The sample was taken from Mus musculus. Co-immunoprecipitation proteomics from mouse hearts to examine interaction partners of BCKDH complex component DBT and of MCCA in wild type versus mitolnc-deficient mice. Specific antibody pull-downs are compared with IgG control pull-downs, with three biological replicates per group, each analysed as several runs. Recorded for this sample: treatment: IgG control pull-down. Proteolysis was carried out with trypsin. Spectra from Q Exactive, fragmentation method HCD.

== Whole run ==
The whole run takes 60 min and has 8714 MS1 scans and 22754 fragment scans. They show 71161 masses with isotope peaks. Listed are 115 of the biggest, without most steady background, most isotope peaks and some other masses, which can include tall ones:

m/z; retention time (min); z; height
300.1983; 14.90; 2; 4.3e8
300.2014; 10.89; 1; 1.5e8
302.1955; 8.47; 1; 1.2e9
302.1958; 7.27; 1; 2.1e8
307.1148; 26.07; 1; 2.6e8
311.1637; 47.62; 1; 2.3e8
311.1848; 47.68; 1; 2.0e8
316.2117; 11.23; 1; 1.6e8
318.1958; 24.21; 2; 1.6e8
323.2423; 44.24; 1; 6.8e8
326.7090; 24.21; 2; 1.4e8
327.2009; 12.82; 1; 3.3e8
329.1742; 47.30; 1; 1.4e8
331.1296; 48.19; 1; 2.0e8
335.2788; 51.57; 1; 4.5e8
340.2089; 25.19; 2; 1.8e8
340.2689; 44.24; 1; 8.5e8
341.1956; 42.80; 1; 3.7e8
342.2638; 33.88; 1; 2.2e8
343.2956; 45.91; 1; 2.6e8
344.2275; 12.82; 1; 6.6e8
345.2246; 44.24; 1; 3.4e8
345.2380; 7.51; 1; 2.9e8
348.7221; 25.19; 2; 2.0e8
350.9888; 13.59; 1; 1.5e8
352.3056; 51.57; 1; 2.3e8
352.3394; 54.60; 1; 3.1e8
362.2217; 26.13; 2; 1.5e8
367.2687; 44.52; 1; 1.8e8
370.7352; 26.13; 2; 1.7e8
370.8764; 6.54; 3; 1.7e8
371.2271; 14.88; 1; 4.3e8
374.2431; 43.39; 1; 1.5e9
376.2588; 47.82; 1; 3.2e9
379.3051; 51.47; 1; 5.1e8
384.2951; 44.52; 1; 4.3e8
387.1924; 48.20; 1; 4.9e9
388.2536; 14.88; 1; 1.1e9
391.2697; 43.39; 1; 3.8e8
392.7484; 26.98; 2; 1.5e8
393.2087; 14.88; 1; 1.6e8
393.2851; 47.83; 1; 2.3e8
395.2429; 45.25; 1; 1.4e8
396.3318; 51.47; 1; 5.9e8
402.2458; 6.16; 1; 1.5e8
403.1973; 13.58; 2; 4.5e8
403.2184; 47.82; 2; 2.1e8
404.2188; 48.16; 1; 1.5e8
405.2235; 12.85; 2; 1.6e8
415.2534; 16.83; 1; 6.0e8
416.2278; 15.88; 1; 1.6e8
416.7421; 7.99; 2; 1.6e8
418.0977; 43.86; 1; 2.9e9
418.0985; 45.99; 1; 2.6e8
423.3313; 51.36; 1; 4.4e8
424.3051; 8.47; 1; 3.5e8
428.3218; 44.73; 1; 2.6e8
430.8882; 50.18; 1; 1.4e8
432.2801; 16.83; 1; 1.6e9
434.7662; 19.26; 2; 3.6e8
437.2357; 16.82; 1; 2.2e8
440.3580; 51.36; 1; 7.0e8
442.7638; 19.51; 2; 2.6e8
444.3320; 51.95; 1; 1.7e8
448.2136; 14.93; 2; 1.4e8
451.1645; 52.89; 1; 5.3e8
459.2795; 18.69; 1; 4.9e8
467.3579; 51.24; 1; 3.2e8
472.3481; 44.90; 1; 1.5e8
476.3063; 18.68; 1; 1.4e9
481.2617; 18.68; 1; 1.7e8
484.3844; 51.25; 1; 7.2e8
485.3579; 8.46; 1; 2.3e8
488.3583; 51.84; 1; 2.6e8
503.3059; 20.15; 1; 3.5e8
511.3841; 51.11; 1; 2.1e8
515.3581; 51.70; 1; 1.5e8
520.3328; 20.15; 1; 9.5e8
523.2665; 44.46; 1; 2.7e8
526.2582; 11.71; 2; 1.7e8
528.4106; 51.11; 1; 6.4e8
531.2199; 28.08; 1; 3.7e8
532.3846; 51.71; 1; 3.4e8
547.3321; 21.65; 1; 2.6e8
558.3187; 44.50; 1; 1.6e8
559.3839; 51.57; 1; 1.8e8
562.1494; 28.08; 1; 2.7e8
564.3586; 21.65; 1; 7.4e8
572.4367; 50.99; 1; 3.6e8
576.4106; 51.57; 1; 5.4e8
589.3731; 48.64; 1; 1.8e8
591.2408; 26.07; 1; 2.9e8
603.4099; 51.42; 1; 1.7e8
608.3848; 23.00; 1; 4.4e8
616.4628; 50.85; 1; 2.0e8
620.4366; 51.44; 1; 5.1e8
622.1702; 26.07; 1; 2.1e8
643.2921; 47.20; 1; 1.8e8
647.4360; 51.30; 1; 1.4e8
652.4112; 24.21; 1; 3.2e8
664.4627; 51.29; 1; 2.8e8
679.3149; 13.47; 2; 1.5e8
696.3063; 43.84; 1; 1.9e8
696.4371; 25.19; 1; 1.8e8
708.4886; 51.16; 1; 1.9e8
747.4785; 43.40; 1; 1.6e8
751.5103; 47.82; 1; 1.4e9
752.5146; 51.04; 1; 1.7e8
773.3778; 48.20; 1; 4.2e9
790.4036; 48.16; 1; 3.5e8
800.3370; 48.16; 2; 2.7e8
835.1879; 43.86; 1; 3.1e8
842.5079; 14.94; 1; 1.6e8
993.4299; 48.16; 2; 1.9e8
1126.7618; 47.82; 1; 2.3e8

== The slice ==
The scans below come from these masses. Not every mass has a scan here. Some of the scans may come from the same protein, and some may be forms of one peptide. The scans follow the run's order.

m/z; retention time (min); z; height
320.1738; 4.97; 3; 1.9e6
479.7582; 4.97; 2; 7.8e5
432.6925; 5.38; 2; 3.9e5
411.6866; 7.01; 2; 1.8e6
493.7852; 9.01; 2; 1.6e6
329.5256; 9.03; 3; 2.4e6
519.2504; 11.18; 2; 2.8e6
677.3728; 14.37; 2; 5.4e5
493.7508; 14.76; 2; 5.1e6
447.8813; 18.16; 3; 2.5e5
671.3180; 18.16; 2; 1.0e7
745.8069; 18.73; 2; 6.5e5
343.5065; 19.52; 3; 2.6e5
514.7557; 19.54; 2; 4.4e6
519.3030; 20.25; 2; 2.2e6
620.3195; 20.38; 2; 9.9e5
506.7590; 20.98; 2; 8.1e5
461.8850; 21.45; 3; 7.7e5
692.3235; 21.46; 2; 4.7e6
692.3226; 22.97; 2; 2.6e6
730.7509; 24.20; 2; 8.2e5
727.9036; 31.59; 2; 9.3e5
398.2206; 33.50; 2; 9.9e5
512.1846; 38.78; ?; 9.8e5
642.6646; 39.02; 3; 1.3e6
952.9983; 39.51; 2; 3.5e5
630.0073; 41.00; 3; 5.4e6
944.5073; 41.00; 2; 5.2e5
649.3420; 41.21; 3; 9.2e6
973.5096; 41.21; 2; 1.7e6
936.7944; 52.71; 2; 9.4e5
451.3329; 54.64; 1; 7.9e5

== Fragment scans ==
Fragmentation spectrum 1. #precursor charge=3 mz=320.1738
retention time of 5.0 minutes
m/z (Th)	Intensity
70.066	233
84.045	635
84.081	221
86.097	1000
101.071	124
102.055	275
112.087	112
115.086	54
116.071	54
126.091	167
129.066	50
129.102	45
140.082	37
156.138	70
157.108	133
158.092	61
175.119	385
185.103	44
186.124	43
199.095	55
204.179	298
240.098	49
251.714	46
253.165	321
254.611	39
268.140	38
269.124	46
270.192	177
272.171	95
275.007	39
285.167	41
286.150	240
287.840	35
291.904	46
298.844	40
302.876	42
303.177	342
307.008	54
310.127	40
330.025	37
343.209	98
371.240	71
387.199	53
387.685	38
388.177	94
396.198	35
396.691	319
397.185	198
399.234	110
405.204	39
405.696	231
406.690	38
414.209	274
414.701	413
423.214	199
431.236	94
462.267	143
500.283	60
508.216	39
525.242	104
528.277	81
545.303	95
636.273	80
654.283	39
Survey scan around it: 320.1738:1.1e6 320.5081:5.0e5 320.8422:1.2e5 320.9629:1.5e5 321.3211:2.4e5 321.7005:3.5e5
ID: LREEQQR
Reliability: firm
Could also be: none found
Protein: Plectin (Plec, Q9QXS1) (or a close relative)
Assigned peaks: 84.045 (E-H2O immonium); 86.097 (L/I immonium); 101.071 (Q immonium); 102.055 (E immonium); 112.087 (R-NH3 immonium); 157.108 (y1-H2O); 158.092 (y1-NH3); 175.119 (y1); 253.165 (b2-NH3); 270.192 (b2); 285.167 (y2-H2O); 286.150 (y2-NH3); 303.177 (y2); 371.240 (a3); 399.234 (b3); 414.209 (y3-NH3); 414.701 (y6-NH3++); 423.214 (y6++); 431.236 (y3); 500.283 (a4); 528.277 (b4)

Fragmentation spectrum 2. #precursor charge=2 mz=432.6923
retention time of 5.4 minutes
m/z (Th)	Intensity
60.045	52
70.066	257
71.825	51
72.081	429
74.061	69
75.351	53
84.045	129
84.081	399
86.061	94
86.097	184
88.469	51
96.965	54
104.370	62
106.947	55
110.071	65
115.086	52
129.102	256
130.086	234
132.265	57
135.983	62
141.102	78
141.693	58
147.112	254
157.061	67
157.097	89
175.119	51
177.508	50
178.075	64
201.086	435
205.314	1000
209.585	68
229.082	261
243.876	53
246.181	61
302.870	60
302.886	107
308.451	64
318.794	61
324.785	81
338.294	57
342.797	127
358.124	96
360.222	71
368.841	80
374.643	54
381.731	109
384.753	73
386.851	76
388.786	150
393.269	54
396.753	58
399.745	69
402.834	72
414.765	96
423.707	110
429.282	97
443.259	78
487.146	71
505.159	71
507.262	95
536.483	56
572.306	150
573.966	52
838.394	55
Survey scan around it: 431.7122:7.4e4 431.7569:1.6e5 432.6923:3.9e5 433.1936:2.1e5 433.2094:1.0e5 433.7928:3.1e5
ID: [Delta:H(2)C(2)]-SDEM[Oxidation]NVK
Reliability: good
Could also be: none found
Protein: Myosin light polypeptide 6 (Myl6, Q60605)
Assigned peaks: 60.045 (S immonium); 72.081 (V immonium); 84.045 (E-H2O immonium); 84.081 (K-NH3 immonium); 86.061 (a1); 129.102 (y1-H2O); 130.086 (y1-NH3); 147.112 (y1); 201.086 (a2); 229.082 (b2); 246.181 (y2); 358.124 (b3); 360.222 (y3); 443.259 (y4-CH4SO); 487.146 (b4-H2O); 505.159 (b4); 507.262 (y4); 572.306 (y5-CH4SO)

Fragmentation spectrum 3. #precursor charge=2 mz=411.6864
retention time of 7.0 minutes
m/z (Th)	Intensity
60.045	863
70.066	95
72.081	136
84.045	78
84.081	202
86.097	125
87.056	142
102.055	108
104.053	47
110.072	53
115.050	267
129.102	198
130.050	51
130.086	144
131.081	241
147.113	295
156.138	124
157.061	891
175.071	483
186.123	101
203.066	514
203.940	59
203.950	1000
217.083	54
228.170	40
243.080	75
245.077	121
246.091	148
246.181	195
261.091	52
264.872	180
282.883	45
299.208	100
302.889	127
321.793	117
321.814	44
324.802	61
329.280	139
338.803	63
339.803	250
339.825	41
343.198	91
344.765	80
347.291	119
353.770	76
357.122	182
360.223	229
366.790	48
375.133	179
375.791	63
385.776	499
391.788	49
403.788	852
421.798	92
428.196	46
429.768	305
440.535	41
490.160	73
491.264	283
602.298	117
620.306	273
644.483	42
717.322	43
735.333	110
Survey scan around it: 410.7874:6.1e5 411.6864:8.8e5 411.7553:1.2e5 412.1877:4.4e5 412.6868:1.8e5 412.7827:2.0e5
Relative to scan 2, the neutral mass is about 42.01 Da lighter. The peaks in common include that scan's y1, y2 and y3.
ID: SDEMNVK
Reliability: firm
Could also be: none found
Protein: Myosin light polypeptide 6 (Myl6, Q60605)
Assigned peaks: 60.045 (a1); 72.081 (V immonium); 84.045 (E-H2O immonium); 84.081 (K-NH3 immonium); 87.056 (N immonium); 102.055 (E immonium); 104.053 (M immonium); 129.102 (y1-H2O); 130.086 (y1-NH3); 147.113 (y1); 175.071 (a2); 203.066 (b2); 228.170 (y2-H2O); 246.181 (y2); 343.198 (y3-NH3); 357.122 (int. EMN-H2O); 360.223 (y3); 375.133 (int. EMN); 490.160 (int. DEMN); 491.264 (y4); 602.298 (y5-H2O); 620.306 (y5); 717.322 (y6-H2O); 735.333 (y6)

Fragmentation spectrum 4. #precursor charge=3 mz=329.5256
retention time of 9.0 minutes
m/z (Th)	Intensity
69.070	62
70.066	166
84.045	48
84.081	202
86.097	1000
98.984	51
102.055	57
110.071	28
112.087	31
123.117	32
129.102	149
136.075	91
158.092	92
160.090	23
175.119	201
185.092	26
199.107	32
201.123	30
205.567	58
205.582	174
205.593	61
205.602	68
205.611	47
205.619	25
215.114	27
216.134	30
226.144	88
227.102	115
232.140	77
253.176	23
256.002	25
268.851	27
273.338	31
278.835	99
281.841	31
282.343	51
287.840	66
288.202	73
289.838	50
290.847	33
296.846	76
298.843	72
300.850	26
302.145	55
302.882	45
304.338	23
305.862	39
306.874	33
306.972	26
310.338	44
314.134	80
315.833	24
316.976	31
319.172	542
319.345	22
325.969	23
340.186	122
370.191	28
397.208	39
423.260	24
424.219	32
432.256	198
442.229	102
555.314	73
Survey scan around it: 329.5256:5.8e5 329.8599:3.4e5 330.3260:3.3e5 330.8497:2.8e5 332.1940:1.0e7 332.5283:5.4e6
ID: KSPEIISGR
Reliability: firm
Could also be: none found
Protein: Mitochondrial pyruvate carrier 1 (Mpc1, P63030)
Assigned peaks: 70.066 (P immonium); 84.045 (E-H2O immonium); 84.081 (K-NH3 immonium); 86.097 (L/I immonium); 102.055 (E immonium); 112.087 (R-NH3 immonium); 158.092 (y1-NH3); 160.090 (y3++); 175.119 (y1); 185.092 (int. SP); 199.107 (b2-NH3); 201.123 (int. IS); 215.114 (y2-NH3); 216.134 (b2); 227.102 (int. PE); 232.140 (y2); 302.145 (y3-NH3); 314.134 (int. SPE); 319.172 (y3); 340.186 (int. PEI); 424.219 (b4-H2O); 432.256 (y4); 442.229 (b4); 555.314 (b5)

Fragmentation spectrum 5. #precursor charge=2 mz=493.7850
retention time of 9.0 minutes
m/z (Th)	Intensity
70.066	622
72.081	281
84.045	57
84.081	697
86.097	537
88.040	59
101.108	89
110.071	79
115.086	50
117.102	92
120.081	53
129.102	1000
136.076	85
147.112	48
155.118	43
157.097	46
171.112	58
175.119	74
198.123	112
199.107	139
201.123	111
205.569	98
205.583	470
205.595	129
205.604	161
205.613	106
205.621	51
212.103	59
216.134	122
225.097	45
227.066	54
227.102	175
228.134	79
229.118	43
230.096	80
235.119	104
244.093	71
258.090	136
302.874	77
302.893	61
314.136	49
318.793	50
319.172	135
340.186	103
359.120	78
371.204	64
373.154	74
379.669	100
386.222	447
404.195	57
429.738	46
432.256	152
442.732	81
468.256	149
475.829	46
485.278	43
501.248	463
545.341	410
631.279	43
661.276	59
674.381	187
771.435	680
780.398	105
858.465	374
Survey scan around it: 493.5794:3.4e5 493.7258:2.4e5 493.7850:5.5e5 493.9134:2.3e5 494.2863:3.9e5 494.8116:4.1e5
The same neutral mass as scan 4, in a different charge state and at about the same time. Shared peaks include that scan's b2, y1, y3 and y4.
ID: KSPEIISGR
Reliability: firm
Could also be: none found
Protein: Mitochondrial pyruvate carrier 1 (Mpc1, P63030)
Assigned peaks: 70.066 (P immonium); 84.045 (E-H2O immonium); 84.081 (K-NH3 immonium); 86.097 (L/I immonium); 101.108 (a1); 175.119 (y1); 198.123 (b2-H2O); 199.107 (b2-NH3); 216.134 (b2); 314.136 (int. SPE); 319.172 (y3); 340.186 (int. PEI); 386.222 (y7++); 429.738 (y8++); 432.256 (y4); 545.341 (y5); 674.381 (y6); 771.435 (y7); 858.465 (y8)

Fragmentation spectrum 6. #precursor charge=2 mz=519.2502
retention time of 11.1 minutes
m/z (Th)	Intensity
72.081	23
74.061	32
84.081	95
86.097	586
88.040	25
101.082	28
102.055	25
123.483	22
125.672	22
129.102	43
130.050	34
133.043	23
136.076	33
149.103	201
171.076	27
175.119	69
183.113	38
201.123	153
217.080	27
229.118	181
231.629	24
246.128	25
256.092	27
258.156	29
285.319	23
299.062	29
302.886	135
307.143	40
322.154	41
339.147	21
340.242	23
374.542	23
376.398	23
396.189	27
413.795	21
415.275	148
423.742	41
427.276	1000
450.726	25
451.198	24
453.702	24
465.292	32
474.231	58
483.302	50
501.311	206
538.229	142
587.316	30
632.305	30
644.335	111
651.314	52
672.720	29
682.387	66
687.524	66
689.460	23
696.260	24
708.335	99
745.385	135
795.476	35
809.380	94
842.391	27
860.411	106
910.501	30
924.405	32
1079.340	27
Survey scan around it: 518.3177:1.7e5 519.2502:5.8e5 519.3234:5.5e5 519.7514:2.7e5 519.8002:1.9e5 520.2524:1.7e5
ID: IDTGLSEM[Oxidation]R
Reliability: firm
Could also be: none found
Protein: Alpha-crystallin B chain (Cryab, P23927)
Assigned peaks: 74.061 (T immonium); 86.097 (L/I immonium); 88.040 (D immonium); 102.055 (E immonium); 175.119 (y1); 201.123 (a2); 229.118 (b2); 258.156 (y2-CH4SO); 322.154 (y2); 396.189 (y7-H2O++); 451.198 (y3); 453.702 (y8-H2O++); 474.231 (y4-CH4SO); 538.229 (y4); 587.316 (y5-CH4SO); 644.335 (y6-CH4SO); 651.314 (y5); 708.335 (y6); 745.385 (y7-CH4SO); 809.380 (y7); 860.411 (y8-CH4SO); 924.405 (y8)

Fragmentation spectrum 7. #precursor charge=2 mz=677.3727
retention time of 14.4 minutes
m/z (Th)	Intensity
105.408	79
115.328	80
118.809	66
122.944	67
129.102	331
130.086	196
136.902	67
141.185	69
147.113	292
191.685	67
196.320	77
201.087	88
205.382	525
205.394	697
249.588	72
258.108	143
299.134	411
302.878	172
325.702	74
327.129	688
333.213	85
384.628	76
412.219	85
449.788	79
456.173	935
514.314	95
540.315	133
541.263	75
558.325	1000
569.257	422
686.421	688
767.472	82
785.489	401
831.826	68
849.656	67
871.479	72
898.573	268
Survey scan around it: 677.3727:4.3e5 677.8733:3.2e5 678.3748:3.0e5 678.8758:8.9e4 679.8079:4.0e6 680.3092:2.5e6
ID: [Gln->pyro-Glu]-QSGAELVKPGASVK
Reliability: firm
Could also be: none found
Protein: Ig-like domain-containing protein (Q9D8L4)
Assigned peaks: 129.102 (y1-H2O); 130.086 (y1-NH3); 147.113 (y1); 201.087 (int. AE); 258.108 (int. GAE); 299.134 (a4); 327.129 (b4); 333.213 (y3); 412.219 (int. PGASV); 449.788 (y9++); 456.173 (b5); 514.314 (y10++); 540.315 (y6-H2O); 541.263 (a6); 558.325 (y6); 569.257 (b6); 686.421 (y7); 767.472 (y8-H2O); 785.489 (y8); 898.573 (y9)

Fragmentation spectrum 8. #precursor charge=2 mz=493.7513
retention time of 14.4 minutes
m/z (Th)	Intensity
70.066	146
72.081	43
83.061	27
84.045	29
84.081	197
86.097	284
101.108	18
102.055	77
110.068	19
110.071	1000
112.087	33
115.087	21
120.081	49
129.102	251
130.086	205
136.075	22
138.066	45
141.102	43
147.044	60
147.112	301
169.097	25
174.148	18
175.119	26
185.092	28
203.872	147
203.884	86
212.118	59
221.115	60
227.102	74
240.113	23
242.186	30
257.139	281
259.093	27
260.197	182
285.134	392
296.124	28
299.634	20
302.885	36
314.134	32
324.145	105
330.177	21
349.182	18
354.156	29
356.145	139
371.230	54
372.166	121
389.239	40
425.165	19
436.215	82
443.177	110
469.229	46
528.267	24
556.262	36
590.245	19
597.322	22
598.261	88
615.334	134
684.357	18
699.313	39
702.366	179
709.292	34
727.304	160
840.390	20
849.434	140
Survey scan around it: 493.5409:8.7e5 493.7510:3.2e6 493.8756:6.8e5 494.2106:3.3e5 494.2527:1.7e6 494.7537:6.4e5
ID: HFSPEELK
Reliability: firm
Could also be: none found
Protein: Alpha-crystallin B chain (Cryab, P23927)
Assigned peaks: 70.066 (P immonium); 84.045 (E-H2O immonium); 84.081 (K-NH3 immonium); 86.097 (L/I immonium); 101.108 (K immonium); 102.055 (E immonium); 110.071 (H immonium); 120.081 (F immonium); 129.102 (y1-H2O); 130.086 (y1-NH3); 147.112 (y1); 185.092 (int. SP); 227.102 (int. PE); 242.186 (y2-H2O); 257.139 (a2); 259.093 (int. EE); 260.197 (y2); 285.134 (b2); 296.124 (int. SPE-H2O); 299.634 (b5++); 314.134 (int. SPE); 354.156 (b3-H2O); 356.145 (int. PEE); 371.230 (y3-H2O); 372.166 (b3); 389.239 (y3); 443.177 (int. SPEE); 469.229 (int. PEEL); 597.322 (y5-H2O); 598.261 (b5); 615.334 (y5); 684.357 (y6-H2O); 699.313 (a6); 702.366 (y6); 709.292 (b6-H2O); 727.304 (b6); 840.390 (b7); 849.434 (y7)

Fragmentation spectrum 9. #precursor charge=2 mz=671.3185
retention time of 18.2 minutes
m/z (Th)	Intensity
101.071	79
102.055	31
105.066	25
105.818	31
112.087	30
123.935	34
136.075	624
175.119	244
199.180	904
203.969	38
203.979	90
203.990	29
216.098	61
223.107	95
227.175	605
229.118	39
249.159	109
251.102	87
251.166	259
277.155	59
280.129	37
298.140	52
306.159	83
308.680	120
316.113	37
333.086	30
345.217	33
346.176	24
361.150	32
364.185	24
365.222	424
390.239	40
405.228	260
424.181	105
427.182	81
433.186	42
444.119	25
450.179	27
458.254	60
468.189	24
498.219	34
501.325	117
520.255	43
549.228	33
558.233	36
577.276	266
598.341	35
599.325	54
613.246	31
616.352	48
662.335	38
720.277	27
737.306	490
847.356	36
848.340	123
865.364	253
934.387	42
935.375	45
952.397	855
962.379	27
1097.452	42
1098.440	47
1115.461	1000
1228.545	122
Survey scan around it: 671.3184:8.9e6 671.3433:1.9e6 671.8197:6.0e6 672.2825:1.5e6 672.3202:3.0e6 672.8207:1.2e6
ID: ILYSQC[Carbamidomethyl]GDVMR
Reliability: firm
Could also be: none found
Protein: Myosin light polypeptide 6 (Myl6, Q60605)
Assigned peaks: 101.071 (Q immonium); 112.087 (R-NH3 immonium); 136.075 (Y immonium); 175.119 (y1); 199.180 (a2); 216.098 (int. SQ); 223.107 (int. YS-CO); 227.175 (b2); 249.159 (int. LY-CO); 251.102 (int. YS); 277.155 (int. LY); 306.159 (y2); 333.086 (int. C[Carbamidomethyl]GD); 346.176 (int. LYS-H2O); 364.185 (int. LYS); 390.239 (b3); 405.228 (y3); 424.181 (y7-H2O++); 433.186 (y7++); 468.189 (y8-NH3++); 520.255 (y4); 549.228 (y9-H2O++); 558.233 (y9++); 577.276 (y5); 720.277 (y6-NH3); 737.306 (y6); 847.356 (y7-H2O); 848.340 (y7-NH3); 865.364 (y7); 934.387 (y8-H2O); 935.375 (y8-NH3); 952.397 (y8); 1097.452 (y9-H2O); 1098.440 (y9-NH3); 1115.461 (y9); 1228.545 (y10)

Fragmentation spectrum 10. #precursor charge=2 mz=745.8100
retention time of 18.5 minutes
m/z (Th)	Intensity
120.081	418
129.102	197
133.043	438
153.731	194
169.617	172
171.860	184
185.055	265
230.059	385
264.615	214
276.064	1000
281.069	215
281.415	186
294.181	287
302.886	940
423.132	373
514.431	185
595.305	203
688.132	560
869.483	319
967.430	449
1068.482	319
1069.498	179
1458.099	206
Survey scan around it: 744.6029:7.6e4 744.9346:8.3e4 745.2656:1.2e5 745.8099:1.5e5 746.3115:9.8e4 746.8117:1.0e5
ID: C[Carbamidomethyl]DFTEDQTAEFK
Reliability: good
Could also be: none found
Protein: Myosin light polypeptide 6 (Myl6, Q60605)
Assigned peaks: 120.081 (F immonium); 129.102 (y1-H2O); 133.043 (a1); 276.064 (b2); 294.181 (y2); 423.132 (b3); 595.305 (y5); 967.430 (y8); 1068.482 (y9)

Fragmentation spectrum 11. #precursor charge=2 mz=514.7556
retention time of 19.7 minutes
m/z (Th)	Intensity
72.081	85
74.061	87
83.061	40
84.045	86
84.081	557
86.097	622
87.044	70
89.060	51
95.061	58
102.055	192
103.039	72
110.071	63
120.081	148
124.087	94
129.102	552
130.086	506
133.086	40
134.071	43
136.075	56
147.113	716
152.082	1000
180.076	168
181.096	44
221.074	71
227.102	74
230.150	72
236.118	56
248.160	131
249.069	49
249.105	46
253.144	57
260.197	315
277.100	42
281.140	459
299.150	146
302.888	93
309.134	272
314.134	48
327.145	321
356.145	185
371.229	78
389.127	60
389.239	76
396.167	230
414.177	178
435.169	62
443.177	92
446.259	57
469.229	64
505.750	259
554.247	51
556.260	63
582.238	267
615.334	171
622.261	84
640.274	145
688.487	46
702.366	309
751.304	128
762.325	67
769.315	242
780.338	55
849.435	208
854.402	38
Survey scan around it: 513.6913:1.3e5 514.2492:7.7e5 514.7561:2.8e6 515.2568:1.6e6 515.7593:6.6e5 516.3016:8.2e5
Compared with scan 8, this peptide measures about 42.01 Da heavier. The peaks in common include that scan's y1, y2, y3, y5, y6 and y7. Shifted by that mass: scan 8's b2 to 327.145, b3 to 414.177, b5 to 640.274, b6 to 769.315.
ID: [Acetyl]-HFSPEELK
Reliability: good
Could also be: none found
Protein: Alpha-crystallin B chain (Cryab, P23927)
Assigned peaks: 84.045 (E-H2O immonium); 84.081 (K-NH3 immonium); 86.097 (L/I immonium); 102.055 (E immonium); 110.071 (H immonium); 120.081 (F immonium); 129.102 (y1-H2O); 130.086 (y1-NH3); 147.113 (y1); 152.082 (a1); 180.076 (b1); 227.102 (int. PE); 260.197 (y2); 299.150 (a2); 309.134 (b2-H2O); 314.134 (int. SPE); 327.145 (b2); 356.145 (int. PEE); 371.229 (y3-H2O); 389.239 (y3); 396.167 (b3-H2O); 414.177 (b3); 443.177 (int. SPEE); 469.229 (int. PEEL); 505.750 (precursor-H2O++); 615.334 (y5); 622.261 (b5-H2O); 640.274 (b5); 702.366 (y6); 751.304 (b6-H2O); 769.315 (b6); 849.435 (y7)

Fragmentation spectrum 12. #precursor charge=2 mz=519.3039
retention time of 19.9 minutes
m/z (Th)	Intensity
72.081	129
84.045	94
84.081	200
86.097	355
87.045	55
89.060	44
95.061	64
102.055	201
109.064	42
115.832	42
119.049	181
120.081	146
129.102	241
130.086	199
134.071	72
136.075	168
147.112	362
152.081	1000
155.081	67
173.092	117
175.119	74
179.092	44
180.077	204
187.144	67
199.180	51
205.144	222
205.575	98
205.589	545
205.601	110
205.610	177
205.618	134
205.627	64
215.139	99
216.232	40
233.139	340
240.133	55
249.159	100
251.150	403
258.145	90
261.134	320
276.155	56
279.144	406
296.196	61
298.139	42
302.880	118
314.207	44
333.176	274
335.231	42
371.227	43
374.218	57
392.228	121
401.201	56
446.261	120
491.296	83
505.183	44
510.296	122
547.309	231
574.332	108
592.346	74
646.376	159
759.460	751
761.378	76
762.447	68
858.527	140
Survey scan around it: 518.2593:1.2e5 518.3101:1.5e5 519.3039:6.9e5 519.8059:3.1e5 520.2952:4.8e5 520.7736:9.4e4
ID: [Acetyl]-HVLVTLGEK
Reliability: good
Could also be: none found
Protein: Myosin light polypeptide 6 (Myl6, Q60605)
Assigned peaks: 72.081 (V immonium); 84.045 (E-H2O immonium); 84.081 (K-NH3 immonium); 86.097 (L/I immonium); 102.055 (E immonium); 129.102 (y1-H2O); 130.086 (y1-NH3); 147.112 (y1); 152.081 (a1); 180.077 (b1); 187.144 (int. TL-CO); 215.139 (int. TL); 251.150 (a2); 258.145 (y2-H2O); 261.134 (b2-H2O); 276.155 (y2); 279.144 (b2); 296.196 (int. LVT-H2O); 314.207 (int. LVT); 333.176 (y3); 371.227 (y7-H2O++); 374.218 (b3-H2O); 392.228 (b3); 401.201 (int. TLGE); 446.261 (y4); 491.296 (b4); 510.296 (precursor-H2O++); 547.309 (y5); 574.332 (b5-H2O); 592.346 (b5); 646.376 (y6); 759.460 (y7); 762.447 (b7); 858.527 (y8)

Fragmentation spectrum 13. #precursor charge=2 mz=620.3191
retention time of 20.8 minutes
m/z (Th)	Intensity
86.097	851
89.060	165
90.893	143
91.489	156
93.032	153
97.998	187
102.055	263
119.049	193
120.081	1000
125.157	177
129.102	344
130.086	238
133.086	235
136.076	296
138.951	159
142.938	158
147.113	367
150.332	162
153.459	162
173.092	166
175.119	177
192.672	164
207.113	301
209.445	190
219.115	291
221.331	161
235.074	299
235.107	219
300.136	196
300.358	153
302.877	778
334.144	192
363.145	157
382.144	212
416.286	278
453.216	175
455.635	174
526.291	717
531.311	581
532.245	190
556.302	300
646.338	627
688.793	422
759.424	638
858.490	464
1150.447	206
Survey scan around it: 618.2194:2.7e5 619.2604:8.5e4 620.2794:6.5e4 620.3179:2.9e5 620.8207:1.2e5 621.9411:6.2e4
ID: FSM[Oxidation]VIDN[Deamidated]GIVK
Reliability: firm
Could also be: none found
Protein: Peroxiredoxin-5, mitochondrial (Prdx5, P99029)
Assigned peaks: 86.097 (L/I immonium); 120.081 (F immonium); 129.102 (y1-H2O); 130.086 (y1-NH3); 147.113 (y1); 207.113 (a2); 235.074 (int. SM[Oxidation]); 235.107 (b2); 334.144 (int. SM[Oxidation]V); 382.144 (b3); 416.286 (y4); 531.311 (y5); 646.338 (y6); 759.424 (y7); 858.490 (y8)

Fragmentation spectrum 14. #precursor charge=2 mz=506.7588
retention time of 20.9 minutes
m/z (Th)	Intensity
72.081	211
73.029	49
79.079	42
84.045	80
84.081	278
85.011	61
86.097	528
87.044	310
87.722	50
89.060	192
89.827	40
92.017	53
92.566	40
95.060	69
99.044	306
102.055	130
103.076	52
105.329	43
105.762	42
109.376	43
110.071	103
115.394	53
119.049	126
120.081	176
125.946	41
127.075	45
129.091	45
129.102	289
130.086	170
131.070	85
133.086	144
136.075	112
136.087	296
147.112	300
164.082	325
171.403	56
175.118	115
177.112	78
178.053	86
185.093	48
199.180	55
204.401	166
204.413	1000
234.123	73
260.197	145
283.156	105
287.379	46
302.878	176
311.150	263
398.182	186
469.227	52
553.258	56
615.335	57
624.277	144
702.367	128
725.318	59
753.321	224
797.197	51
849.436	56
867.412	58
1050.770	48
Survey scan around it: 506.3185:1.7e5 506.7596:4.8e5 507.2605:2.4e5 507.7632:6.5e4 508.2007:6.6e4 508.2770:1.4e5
Against scan 8, this peptide measures about 26.01 Da heavier. Recurring here: scan 8's y1, y2, y5, y6 and y7. Shifted by that mass: scan 8's b2 to 311.150, b3 to 398.182, b5 to 624.277, b6 to 753.321.
ID: [Delta:H(2)C(2)]-HFSPEELK
Reliability: good
Could also be: none found
Protein: Alpha-crystallin B chain (Cryab, P23927)
Assigned peaks: 84.045 (E-H2O immonium); 84.081 (K-NH3 immonium); 86.097 (L/I immonium); 102.055 (E immonium); 110.071 (H immonium); 120.081 (F immonium); 129.102 (y1-H2O); 130.086 (y1-NH3); 136.087 (a1); 147.112 (y1); 164.082 (b1); 260.197 (y2); 283.156 (a2); 311.150 (b2); 398.182 (b3); 469.227 (int. PEEL); 615.335 (y5); 624.277 (b5); 702.367 (y6); 753.321 (b6); 849.436 (y7)

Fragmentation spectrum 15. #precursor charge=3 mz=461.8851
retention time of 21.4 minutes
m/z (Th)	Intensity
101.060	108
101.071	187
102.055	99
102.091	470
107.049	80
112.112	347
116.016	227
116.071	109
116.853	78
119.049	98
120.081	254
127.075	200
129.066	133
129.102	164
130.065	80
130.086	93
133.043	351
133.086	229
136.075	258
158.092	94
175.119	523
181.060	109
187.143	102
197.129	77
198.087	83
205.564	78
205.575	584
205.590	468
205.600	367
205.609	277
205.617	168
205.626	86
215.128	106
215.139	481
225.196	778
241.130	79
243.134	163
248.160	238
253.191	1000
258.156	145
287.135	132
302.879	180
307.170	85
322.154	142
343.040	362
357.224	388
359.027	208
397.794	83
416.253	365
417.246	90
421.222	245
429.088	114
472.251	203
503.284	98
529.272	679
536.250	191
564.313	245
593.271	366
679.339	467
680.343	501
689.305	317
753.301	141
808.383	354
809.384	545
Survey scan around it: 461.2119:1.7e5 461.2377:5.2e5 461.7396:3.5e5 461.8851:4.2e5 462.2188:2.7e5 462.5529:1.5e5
ID: [Delta:H(2)C(2)]-ILYSQC[Carbamidomethyl]GDVM[Oxidation]R
Reliability: good
Could also be: none found
Protein: Myosin light polypeptide 6 (Myl6, Q60605)
Assigned peaks: 101.071 (Q immonium); 112.112 (a1); 133.043 (C(cam) immonium); 136.075 (Y immonium); 158.092 (y1-NH3); 175.119 (y1); 225.196 (a2); 253.191 (b2); 258.156 (y2-CH4SO); 322.154 (y2); 357.224 (y3-CH4SO); 416.253 (b3); 421.222 (y3); 472.251 (y4-CH4SO); 503.284 (b4); 529.272 (y5-CH4SO); 536.250 (y4); 593.271 (y5); 689.305 (y6-CH4SO); 753.301 (y6)

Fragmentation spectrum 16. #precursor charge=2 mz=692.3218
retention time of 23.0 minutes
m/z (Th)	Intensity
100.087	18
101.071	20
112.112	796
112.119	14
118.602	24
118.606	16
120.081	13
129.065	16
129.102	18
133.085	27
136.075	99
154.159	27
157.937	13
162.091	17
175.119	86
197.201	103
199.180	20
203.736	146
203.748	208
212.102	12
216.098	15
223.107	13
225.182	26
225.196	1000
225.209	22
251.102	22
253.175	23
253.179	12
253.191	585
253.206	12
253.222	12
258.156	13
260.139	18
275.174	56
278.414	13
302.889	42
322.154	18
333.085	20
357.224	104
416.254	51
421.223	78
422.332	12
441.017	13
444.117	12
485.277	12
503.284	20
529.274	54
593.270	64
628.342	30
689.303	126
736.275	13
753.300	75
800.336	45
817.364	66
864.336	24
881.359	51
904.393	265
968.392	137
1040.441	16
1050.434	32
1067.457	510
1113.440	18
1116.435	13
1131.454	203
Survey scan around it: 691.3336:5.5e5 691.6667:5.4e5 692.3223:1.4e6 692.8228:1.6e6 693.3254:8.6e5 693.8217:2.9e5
The same neutral mass as scan 15, at another charge, but 2 min later. Shared peaks include scan 15's b2, b3, b4, y1, y2, y3, y5 and y6.
ID: [Delta:H(2)C(2)]-ILYSQC[Carbamidomethyl]GDVM[Oxidation]R
Reliability: good
Could also be: none found
Protein: Myosin light polypeptide 6 (Myl6, Q60605)
Assigned peaks: 101.071 (Q immonium); 112.112 (a1); 136.075 (Y immonium); 175.119 (y1); 216.098 (int. SQ); 223.107 (int. YS-CO); 225.196 (a2); 251.102 (int. YS); 253.191 (b2); 258.156 (y2-CH4SO); 322.154 (y2); 333.085 (int. C[Carbamidomethyl]GD); 357.224 (y3-CH4SO); 416.254 (b3); 421.223 (y3); 485.277 (b4-H2O); 503.284 (b4); 529.274 (y5-CH4SO); 593.270 (y5); 689.303 (y6-CH4SO); 736.275 (y6-NH3); 753.300 (y6); 817.364 (y7-CH4SO); 864.336 (y7-NH3); 881.359 (y7); 904.393 (y8-CH4SO); 968.392 (y8); 1067.457 (y9-CH4SO); 1113.440 (y9-H2O); 1131.454 (y9)

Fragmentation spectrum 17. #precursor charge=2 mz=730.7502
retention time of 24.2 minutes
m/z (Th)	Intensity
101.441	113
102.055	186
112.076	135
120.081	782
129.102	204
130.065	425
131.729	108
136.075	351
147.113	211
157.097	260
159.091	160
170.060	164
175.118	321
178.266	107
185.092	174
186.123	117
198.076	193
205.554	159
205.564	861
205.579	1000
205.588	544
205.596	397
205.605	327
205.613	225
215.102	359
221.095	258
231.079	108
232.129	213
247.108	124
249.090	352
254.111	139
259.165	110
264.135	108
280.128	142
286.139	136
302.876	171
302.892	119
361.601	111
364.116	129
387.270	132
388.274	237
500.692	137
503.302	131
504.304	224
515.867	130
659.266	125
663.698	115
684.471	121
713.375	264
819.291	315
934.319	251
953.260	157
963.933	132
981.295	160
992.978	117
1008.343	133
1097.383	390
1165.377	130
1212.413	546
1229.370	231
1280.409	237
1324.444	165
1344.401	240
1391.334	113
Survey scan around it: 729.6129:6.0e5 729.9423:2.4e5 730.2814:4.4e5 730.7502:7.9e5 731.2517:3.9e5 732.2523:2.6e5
ID: M[Oxidation]TDYDC[Carbamidomethyl]EFENV plus a sodium ion in place of a proton (+21.982 Da), site not determined
Reliability: good
Could also be: none found
Protein: Dermatopontin (Dpt, Q9QZZ6)
Assigned peaks: 102.055 (E immonium); 120.081 (F immonium); 136.075 (Y immonium); 185.092 (b2-CH4SO); 215.102 (y2-NH3); 221.095 (a2); 231.079 (b2-H2O); 232.129 (y2); 249.090 (b2); 364.116 (b3); 659.266 (y5); 819.291 (y6); 934.319 (y7); 953.260 (b7); 1097.383 (y8); 1165.377 (b9-CH4SO); 1212.413 (y9); 1229.370 (b9)

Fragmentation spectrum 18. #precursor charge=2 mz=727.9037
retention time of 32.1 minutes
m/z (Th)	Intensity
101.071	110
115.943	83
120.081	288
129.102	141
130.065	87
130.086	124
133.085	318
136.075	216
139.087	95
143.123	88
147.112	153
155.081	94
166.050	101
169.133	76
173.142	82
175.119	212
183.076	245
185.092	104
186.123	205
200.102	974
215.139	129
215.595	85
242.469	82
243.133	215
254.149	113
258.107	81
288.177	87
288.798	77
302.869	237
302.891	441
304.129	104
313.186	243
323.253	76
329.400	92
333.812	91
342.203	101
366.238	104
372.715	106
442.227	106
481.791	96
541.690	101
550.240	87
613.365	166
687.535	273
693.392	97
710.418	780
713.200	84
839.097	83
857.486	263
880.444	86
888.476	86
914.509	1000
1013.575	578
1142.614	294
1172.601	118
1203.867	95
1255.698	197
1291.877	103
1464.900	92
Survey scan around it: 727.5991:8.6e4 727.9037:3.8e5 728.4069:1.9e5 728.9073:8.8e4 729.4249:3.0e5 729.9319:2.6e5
ID: AQLEVGFPPVLER
Reliability: firm
Could also be: none found
Protein: Coenzyme Q-binding protein COQ10 homolog B, mitochondrial (Coq10a, E9Q3H6)
Assigned peaks: 101.071 (Q immonium); 120.081 (F immonium); 175.119 (y1); 183.076 (b2-NH3); 200.102 (b2); 215.139 (int. LE-CO); 243.133 (int. LE); 313.186 (b3); 342.203 (int. LEV); 442.227 (b4); 613.365 (y5); 693.392 (y6-NH3); 710.418 (y6); 857.486 (y7); 914.509 (y8); 1013.575 (y9); 1142.614 (y10); 1255.698 (y11)

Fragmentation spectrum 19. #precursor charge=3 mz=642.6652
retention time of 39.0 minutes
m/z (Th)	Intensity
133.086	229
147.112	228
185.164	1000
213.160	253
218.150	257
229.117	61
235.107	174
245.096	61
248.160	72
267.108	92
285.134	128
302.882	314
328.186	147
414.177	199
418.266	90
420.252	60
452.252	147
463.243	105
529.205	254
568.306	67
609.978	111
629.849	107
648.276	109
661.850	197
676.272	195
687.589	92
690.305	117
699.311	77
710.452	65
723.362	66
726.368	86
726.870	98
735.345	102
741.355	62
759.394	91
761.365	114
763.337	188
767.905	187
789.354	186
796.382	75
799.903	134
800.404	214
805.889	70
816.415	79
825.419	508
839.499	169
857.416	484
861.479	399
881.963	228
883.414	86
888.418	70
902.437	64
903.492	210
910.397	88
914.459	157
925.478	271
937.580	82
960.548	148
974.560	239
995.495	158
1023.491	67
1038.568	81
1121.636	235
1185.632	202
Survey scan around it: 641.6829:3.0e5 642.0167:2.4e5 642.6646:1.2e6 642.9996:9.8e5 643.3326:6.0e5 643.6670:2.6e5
ID: unidentified

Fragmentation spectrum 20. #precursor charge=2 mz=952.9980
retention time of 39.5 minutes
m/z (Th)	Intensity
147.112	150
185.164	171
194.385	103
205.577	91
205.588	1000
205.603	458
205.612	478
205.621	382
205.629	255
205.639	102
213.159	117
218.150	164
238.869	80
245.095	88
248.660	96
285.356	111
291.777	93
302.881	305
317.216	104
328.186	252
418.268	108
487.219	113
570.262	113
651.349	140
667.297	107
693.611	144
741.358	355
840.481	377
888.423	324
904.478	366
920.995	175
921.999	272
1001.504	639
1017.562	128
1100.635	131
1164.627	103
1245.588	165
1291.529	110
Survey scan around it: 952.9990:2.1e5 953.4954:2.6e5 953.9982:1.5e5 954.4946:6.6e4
ID: VLDFEHFLPM[Oxidation]LQ[Deamidated]TVAK
Reliability: good
Could also be: VLDFEHFLP[Oxidation]MLQ[Deamidated]TVAK [speculative]
The peaks do not settle the modification site.
Protein: Myosin light polypeptide 6 (Myl6, Q60605)
Assigned peaks for the leading candidate: 147.112 (y1); 185.164 (a2); 213.159 (b2); 218.150 (y2); 317.216 (y3); 328.186 (b3); 418.268 (y4); 487.219 (int. PM[Oxidation]LQ[Deamidated]); 651.349 (y11++); 741.358 (b6); 840.481 (y8-CH4SO); 888.423 (b7); 904.478 (y8); 920.995 (precursor-CH4SO++); 1001.504 (b8); 1017.562 (y9); 1100.635 (y10-CH4SO); 1164.627 (y10); 1245.588 (b10)

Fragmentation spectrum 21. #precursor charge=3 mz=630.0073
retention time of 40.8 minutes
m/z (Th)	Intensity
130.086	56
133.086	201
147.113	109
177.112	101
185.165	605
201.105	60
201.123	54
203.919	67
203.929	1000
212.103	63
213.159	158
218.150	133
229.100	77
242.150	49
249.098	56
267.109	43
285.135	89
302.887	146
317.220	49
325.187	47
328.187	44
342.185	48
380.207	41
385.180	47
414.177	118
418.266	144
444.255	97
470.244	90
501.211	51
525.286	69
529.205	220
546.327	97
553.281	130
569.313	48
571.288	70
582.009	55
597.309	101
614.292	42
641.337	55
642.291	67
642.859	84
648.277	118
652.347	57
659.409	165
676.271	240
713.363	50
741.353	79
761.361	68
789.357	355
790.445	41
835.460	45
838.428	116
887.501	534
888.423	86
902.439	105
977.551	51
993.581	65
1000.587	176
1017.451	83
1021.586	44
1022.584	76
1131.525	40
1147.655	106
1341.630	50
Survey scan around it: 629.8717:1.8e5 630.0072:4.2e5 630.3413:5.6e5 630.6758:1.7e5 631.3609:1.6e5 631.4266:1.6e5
Against scan 20, this peptide measures about 16.98 Da lighter. Recurring here: that scan's b2, b3, b6, b7, y1, y2, y3 and y4. Moved by the same mass, divided by the ion's charge: scan 20's y8 to 887.501, y9 to 1000.587, y10 to 1147.655, y11++ to 642.859.
ID: VLDFEHFLPMLQTVAK
Reliability: firm
Could also be: none found
Protein: Myosin light polypeptide 6 (Myl6, Q60605)
Assigned peaks: 130.086 (y1-NH3); 147.113 (y1); 185.165 (a2); 201.123 (y2-NH3); 213.159 (b2); 218.150 (y2); 317.220 (y3); 328.187 (b3); 342.185 (int. LPM); 414.177 (int. FEH); 418.266 (y4); 444.255 (y8++); 470.244 (int. PMLQ); 529.205 (int. DFEH); 546.327 (y5); 571.288 (int. PMLQT); 642.859 (y11++); 659.409 (y6); 713.363 (a6); 741.353 (b6); 790.445 (y7); 838.428 (y14++); 887.501 (y8); 888.423 (b7); 1000.587 (y9); 1147.655 (y10)

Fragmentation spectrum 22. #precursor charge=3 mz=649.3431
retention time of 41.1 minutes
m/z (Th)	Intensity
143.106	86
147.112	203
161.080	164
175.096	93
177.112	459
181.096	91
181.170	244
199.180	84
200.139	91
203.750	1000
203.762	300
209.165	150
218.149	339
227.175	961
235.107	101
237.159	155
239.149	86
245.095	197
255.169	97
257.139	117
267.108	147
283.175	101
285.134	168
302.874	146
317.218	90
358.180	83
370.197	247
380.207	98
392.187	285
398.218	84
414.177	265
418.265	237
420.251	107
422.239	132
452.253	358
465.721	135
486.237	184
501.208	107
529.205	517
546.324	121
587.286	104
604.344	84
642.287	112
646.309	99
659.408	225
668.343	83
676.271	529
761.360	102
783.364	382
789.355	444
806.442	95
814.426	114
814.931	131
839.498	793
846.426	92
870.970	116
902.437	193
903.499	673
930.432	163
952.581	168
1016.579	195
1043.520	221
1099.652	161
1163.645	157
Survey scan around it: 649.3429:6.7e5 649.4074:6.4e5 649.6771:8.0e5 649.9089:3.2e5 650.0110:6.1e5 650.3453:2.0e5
Against scan 20, this peptide measures about 41.03 Da heavier. Shared peaks include that scan's y1, y2, y3 and y4.
ID: [Acetyl]-VLDFEHFLPM[Oxidation]LQTVAK
Reliability: good
Could also be: none found
Protein: Myosin light polypeptide 6 (Myl6, Q60605)
Assigned peaks: 147.112 (y1); 200.139 (y2-H2O); 218.149 (y2); 227.175 (a2); 237.159 (b2-H2O); 255.169 (b2); 317.218 (y3); 358.180 (int. LPM[Oxidation]); 370.197 (b3); 392.187 (b6++); 398.218 (int. HFL); 414.177 (int. FEH); 418.265 (y4); 420.251 (y8-CH4SO++); 452.253 (y8++); 465.721 (b7++); 486.237 (int. PM[Oxidation]LQ); 529.205 (int. DFEH); 546.324 (y5); 587.286 (int. PM[Oxidation]LQT); 646.309 (b5); 659.408 (y6); 783.364 (b6); 806.442 (y7); 814.426 (y14-CH4SO++); 814.931 (y14-CH4SO++ M+1); 839.498 (y8-CH4SO); 846.426 (y14++); 902.437 (a7); 903.499 (y8); 930.432 (b7); 952.581 (y9-CH4SO); 1016.579 (y9); 1043.520 (b8); 1099.652 (y10-CH4SO); 1163.645 (y10)

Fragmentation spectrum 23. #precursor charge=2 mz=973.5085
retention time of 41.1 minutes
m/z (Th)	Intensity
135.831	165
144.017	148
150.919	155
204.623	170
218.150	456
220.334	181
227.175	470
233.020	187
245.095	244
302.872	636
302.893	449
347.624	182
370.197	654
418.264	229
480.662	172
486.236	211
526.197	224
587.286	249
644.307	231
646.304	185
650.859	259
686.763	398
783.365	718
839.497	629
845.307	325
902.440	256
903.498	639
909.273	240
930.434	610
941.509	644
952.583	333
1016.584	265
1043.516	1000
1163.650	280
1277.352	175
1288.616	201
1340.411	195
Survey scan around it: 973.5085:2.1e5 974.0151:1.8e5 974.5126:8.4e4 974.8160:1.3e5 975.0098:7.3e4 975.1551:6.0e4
Same neutral mass as scan 22, at another charge and at about the same time. Shared peaks include scan 22's b6, b7, b8, y2, y4, y8, y9 and y10.
ID: [Acetyl]-VLDFEHFLPM[Oxidation]LQTVAK
Reliability: good
Could also be: none found
Protein: Myosin light polypeptide 6 (Myl6, Q60605)
Assigned peaks: 218.150 (y2); 227.175 (a2); 245.095 (int. PM[Oxidation]); 370.197 (b3); 418.264 (y4); 486.236 (int. PM[Oxidation]LQ); 587.286 (int. PM[Oxidation]LQT); 644.307 (b10++); 646.304 (b5); 650.859 (y11++); 783.365 (b6); 839.497 (y8-CH4SO); 902.440 (a7); 903.498 (y8); 930.434 (b7); 941.509 (precursor-CH4SO++); 952.583 (y9-CH4SO); 1016.584 (y9); 1043.516 (b8); 1163.650 (y10)

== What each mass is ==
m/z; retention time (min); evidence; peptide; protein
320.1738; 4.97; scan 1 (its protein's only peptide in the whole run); LREEQQR; Plec (or a close relative) (rests on one peptide)
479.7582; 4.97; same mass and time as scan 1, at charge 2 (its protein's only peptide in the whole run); LREEQQR; Plec (or a close relative) (rests on one peptide)
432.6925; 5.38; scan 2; [Delta:H(2)C(2)]-SDEM[Oxidation]NVK; Myl6
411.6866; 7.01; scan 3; SDEMNVK; Myl6
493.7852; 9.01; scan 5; KSPEIISGR; Mpc1
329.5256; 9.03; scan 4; KSPEIISGR; Mpc1
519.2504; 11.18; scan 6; IDTGLSEM[Oxidation]R; Cryab
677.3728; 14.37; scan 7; [Gln->pyro-Glu]-QSGAELVKPGASVK; Ig-like domain-containing protein (Q9D8L4)
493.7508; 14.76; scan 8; HFSPEELK; Cryab
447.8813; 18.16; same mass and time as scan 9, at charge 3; ILYSQC[Carbamidomethyl]GDVMR; Myl6
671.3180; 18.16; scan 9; ILYSQC[Carbamidomethyl]GDVMR; Myl6
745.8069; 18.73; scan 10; C[Carbamidomethyl]DFTEDQTAEFK; Myl6
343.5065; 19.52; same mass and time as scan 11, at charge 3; [Acetyl]-HFSPEELK; Cryab
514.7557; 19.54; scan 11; [Acetyl]-HFSPEELK; Cryab
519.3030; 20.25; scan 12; [Acetyl]-HVLVTLGEK; Myl6
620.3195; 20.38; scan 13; FSM[Oxidation]VIDN[Deamidated]GIVK; Prdx5
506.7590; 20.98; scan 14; [Delta:H(2)C(2)]-HFSPEELK; Cryab
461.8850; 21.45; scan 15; [Delta:H(2)C(2)]-ILYSQC[Carbamidomethyl]GDVM[Oxidation]R; Myl6
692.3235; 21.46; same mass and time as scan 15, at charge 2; [Delta:H(2)C(2)]-ILYSQC[Carbamidomethyl]GDVM[Oxidation]R; Myl6
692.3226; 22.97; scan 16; [Delta:H(2)C(2)]-ILYSQC[Carbamidomethyl]GDVM[Oxidation]R; Myl6
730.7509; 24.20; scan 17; M[Oxidation]TDYDC[Carbamidomethyl]EFENV with a sodium ion in place of a proton (+21.982 Da) (unlocalised); Dpt
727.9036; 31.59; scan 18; AQLEVGFPPVLER; Coq10a
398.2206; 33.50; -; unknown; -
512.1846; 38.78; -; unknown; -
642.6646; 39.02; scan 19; unknown; -
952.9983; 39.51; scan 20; VLDFEHFLPM[Oxidation]LQ[Deamidated]TVAK (site uncertain); Myl6
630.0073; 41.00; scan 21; VLDFEHFLPMLQTVAK; Myl6
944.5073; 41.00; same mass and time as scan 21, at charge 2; VLDFEHFLPMLQTVAK; Myl6
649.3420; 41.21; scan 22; [Acetyl]-VLDFEHFLPM[Oxidation]LQTVAK; Myl6
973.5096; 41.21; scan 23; [Acetyl]-VLDFEHFLPM[Oxidation]LQTVAK; Myl6
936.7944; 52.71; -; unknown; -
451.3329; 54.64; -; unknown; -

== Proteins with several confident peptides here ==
- Scans 2, 3, 9, 10, 12, 15, 16, 20, 21, 22 and 23: 5 peptides of Myosin light polypeptide 6 (Myl6, Q60605). These scans cover residues 2-13, 27-37, 57-79 and 111-119 of its 151 residues.
- Scans 6, 8, 11 and 14: 2 peptides of Alpha-crystallin B chain (Cryab, P23927). These scans cover residues 61-69 and 83-90 of its 175 residues.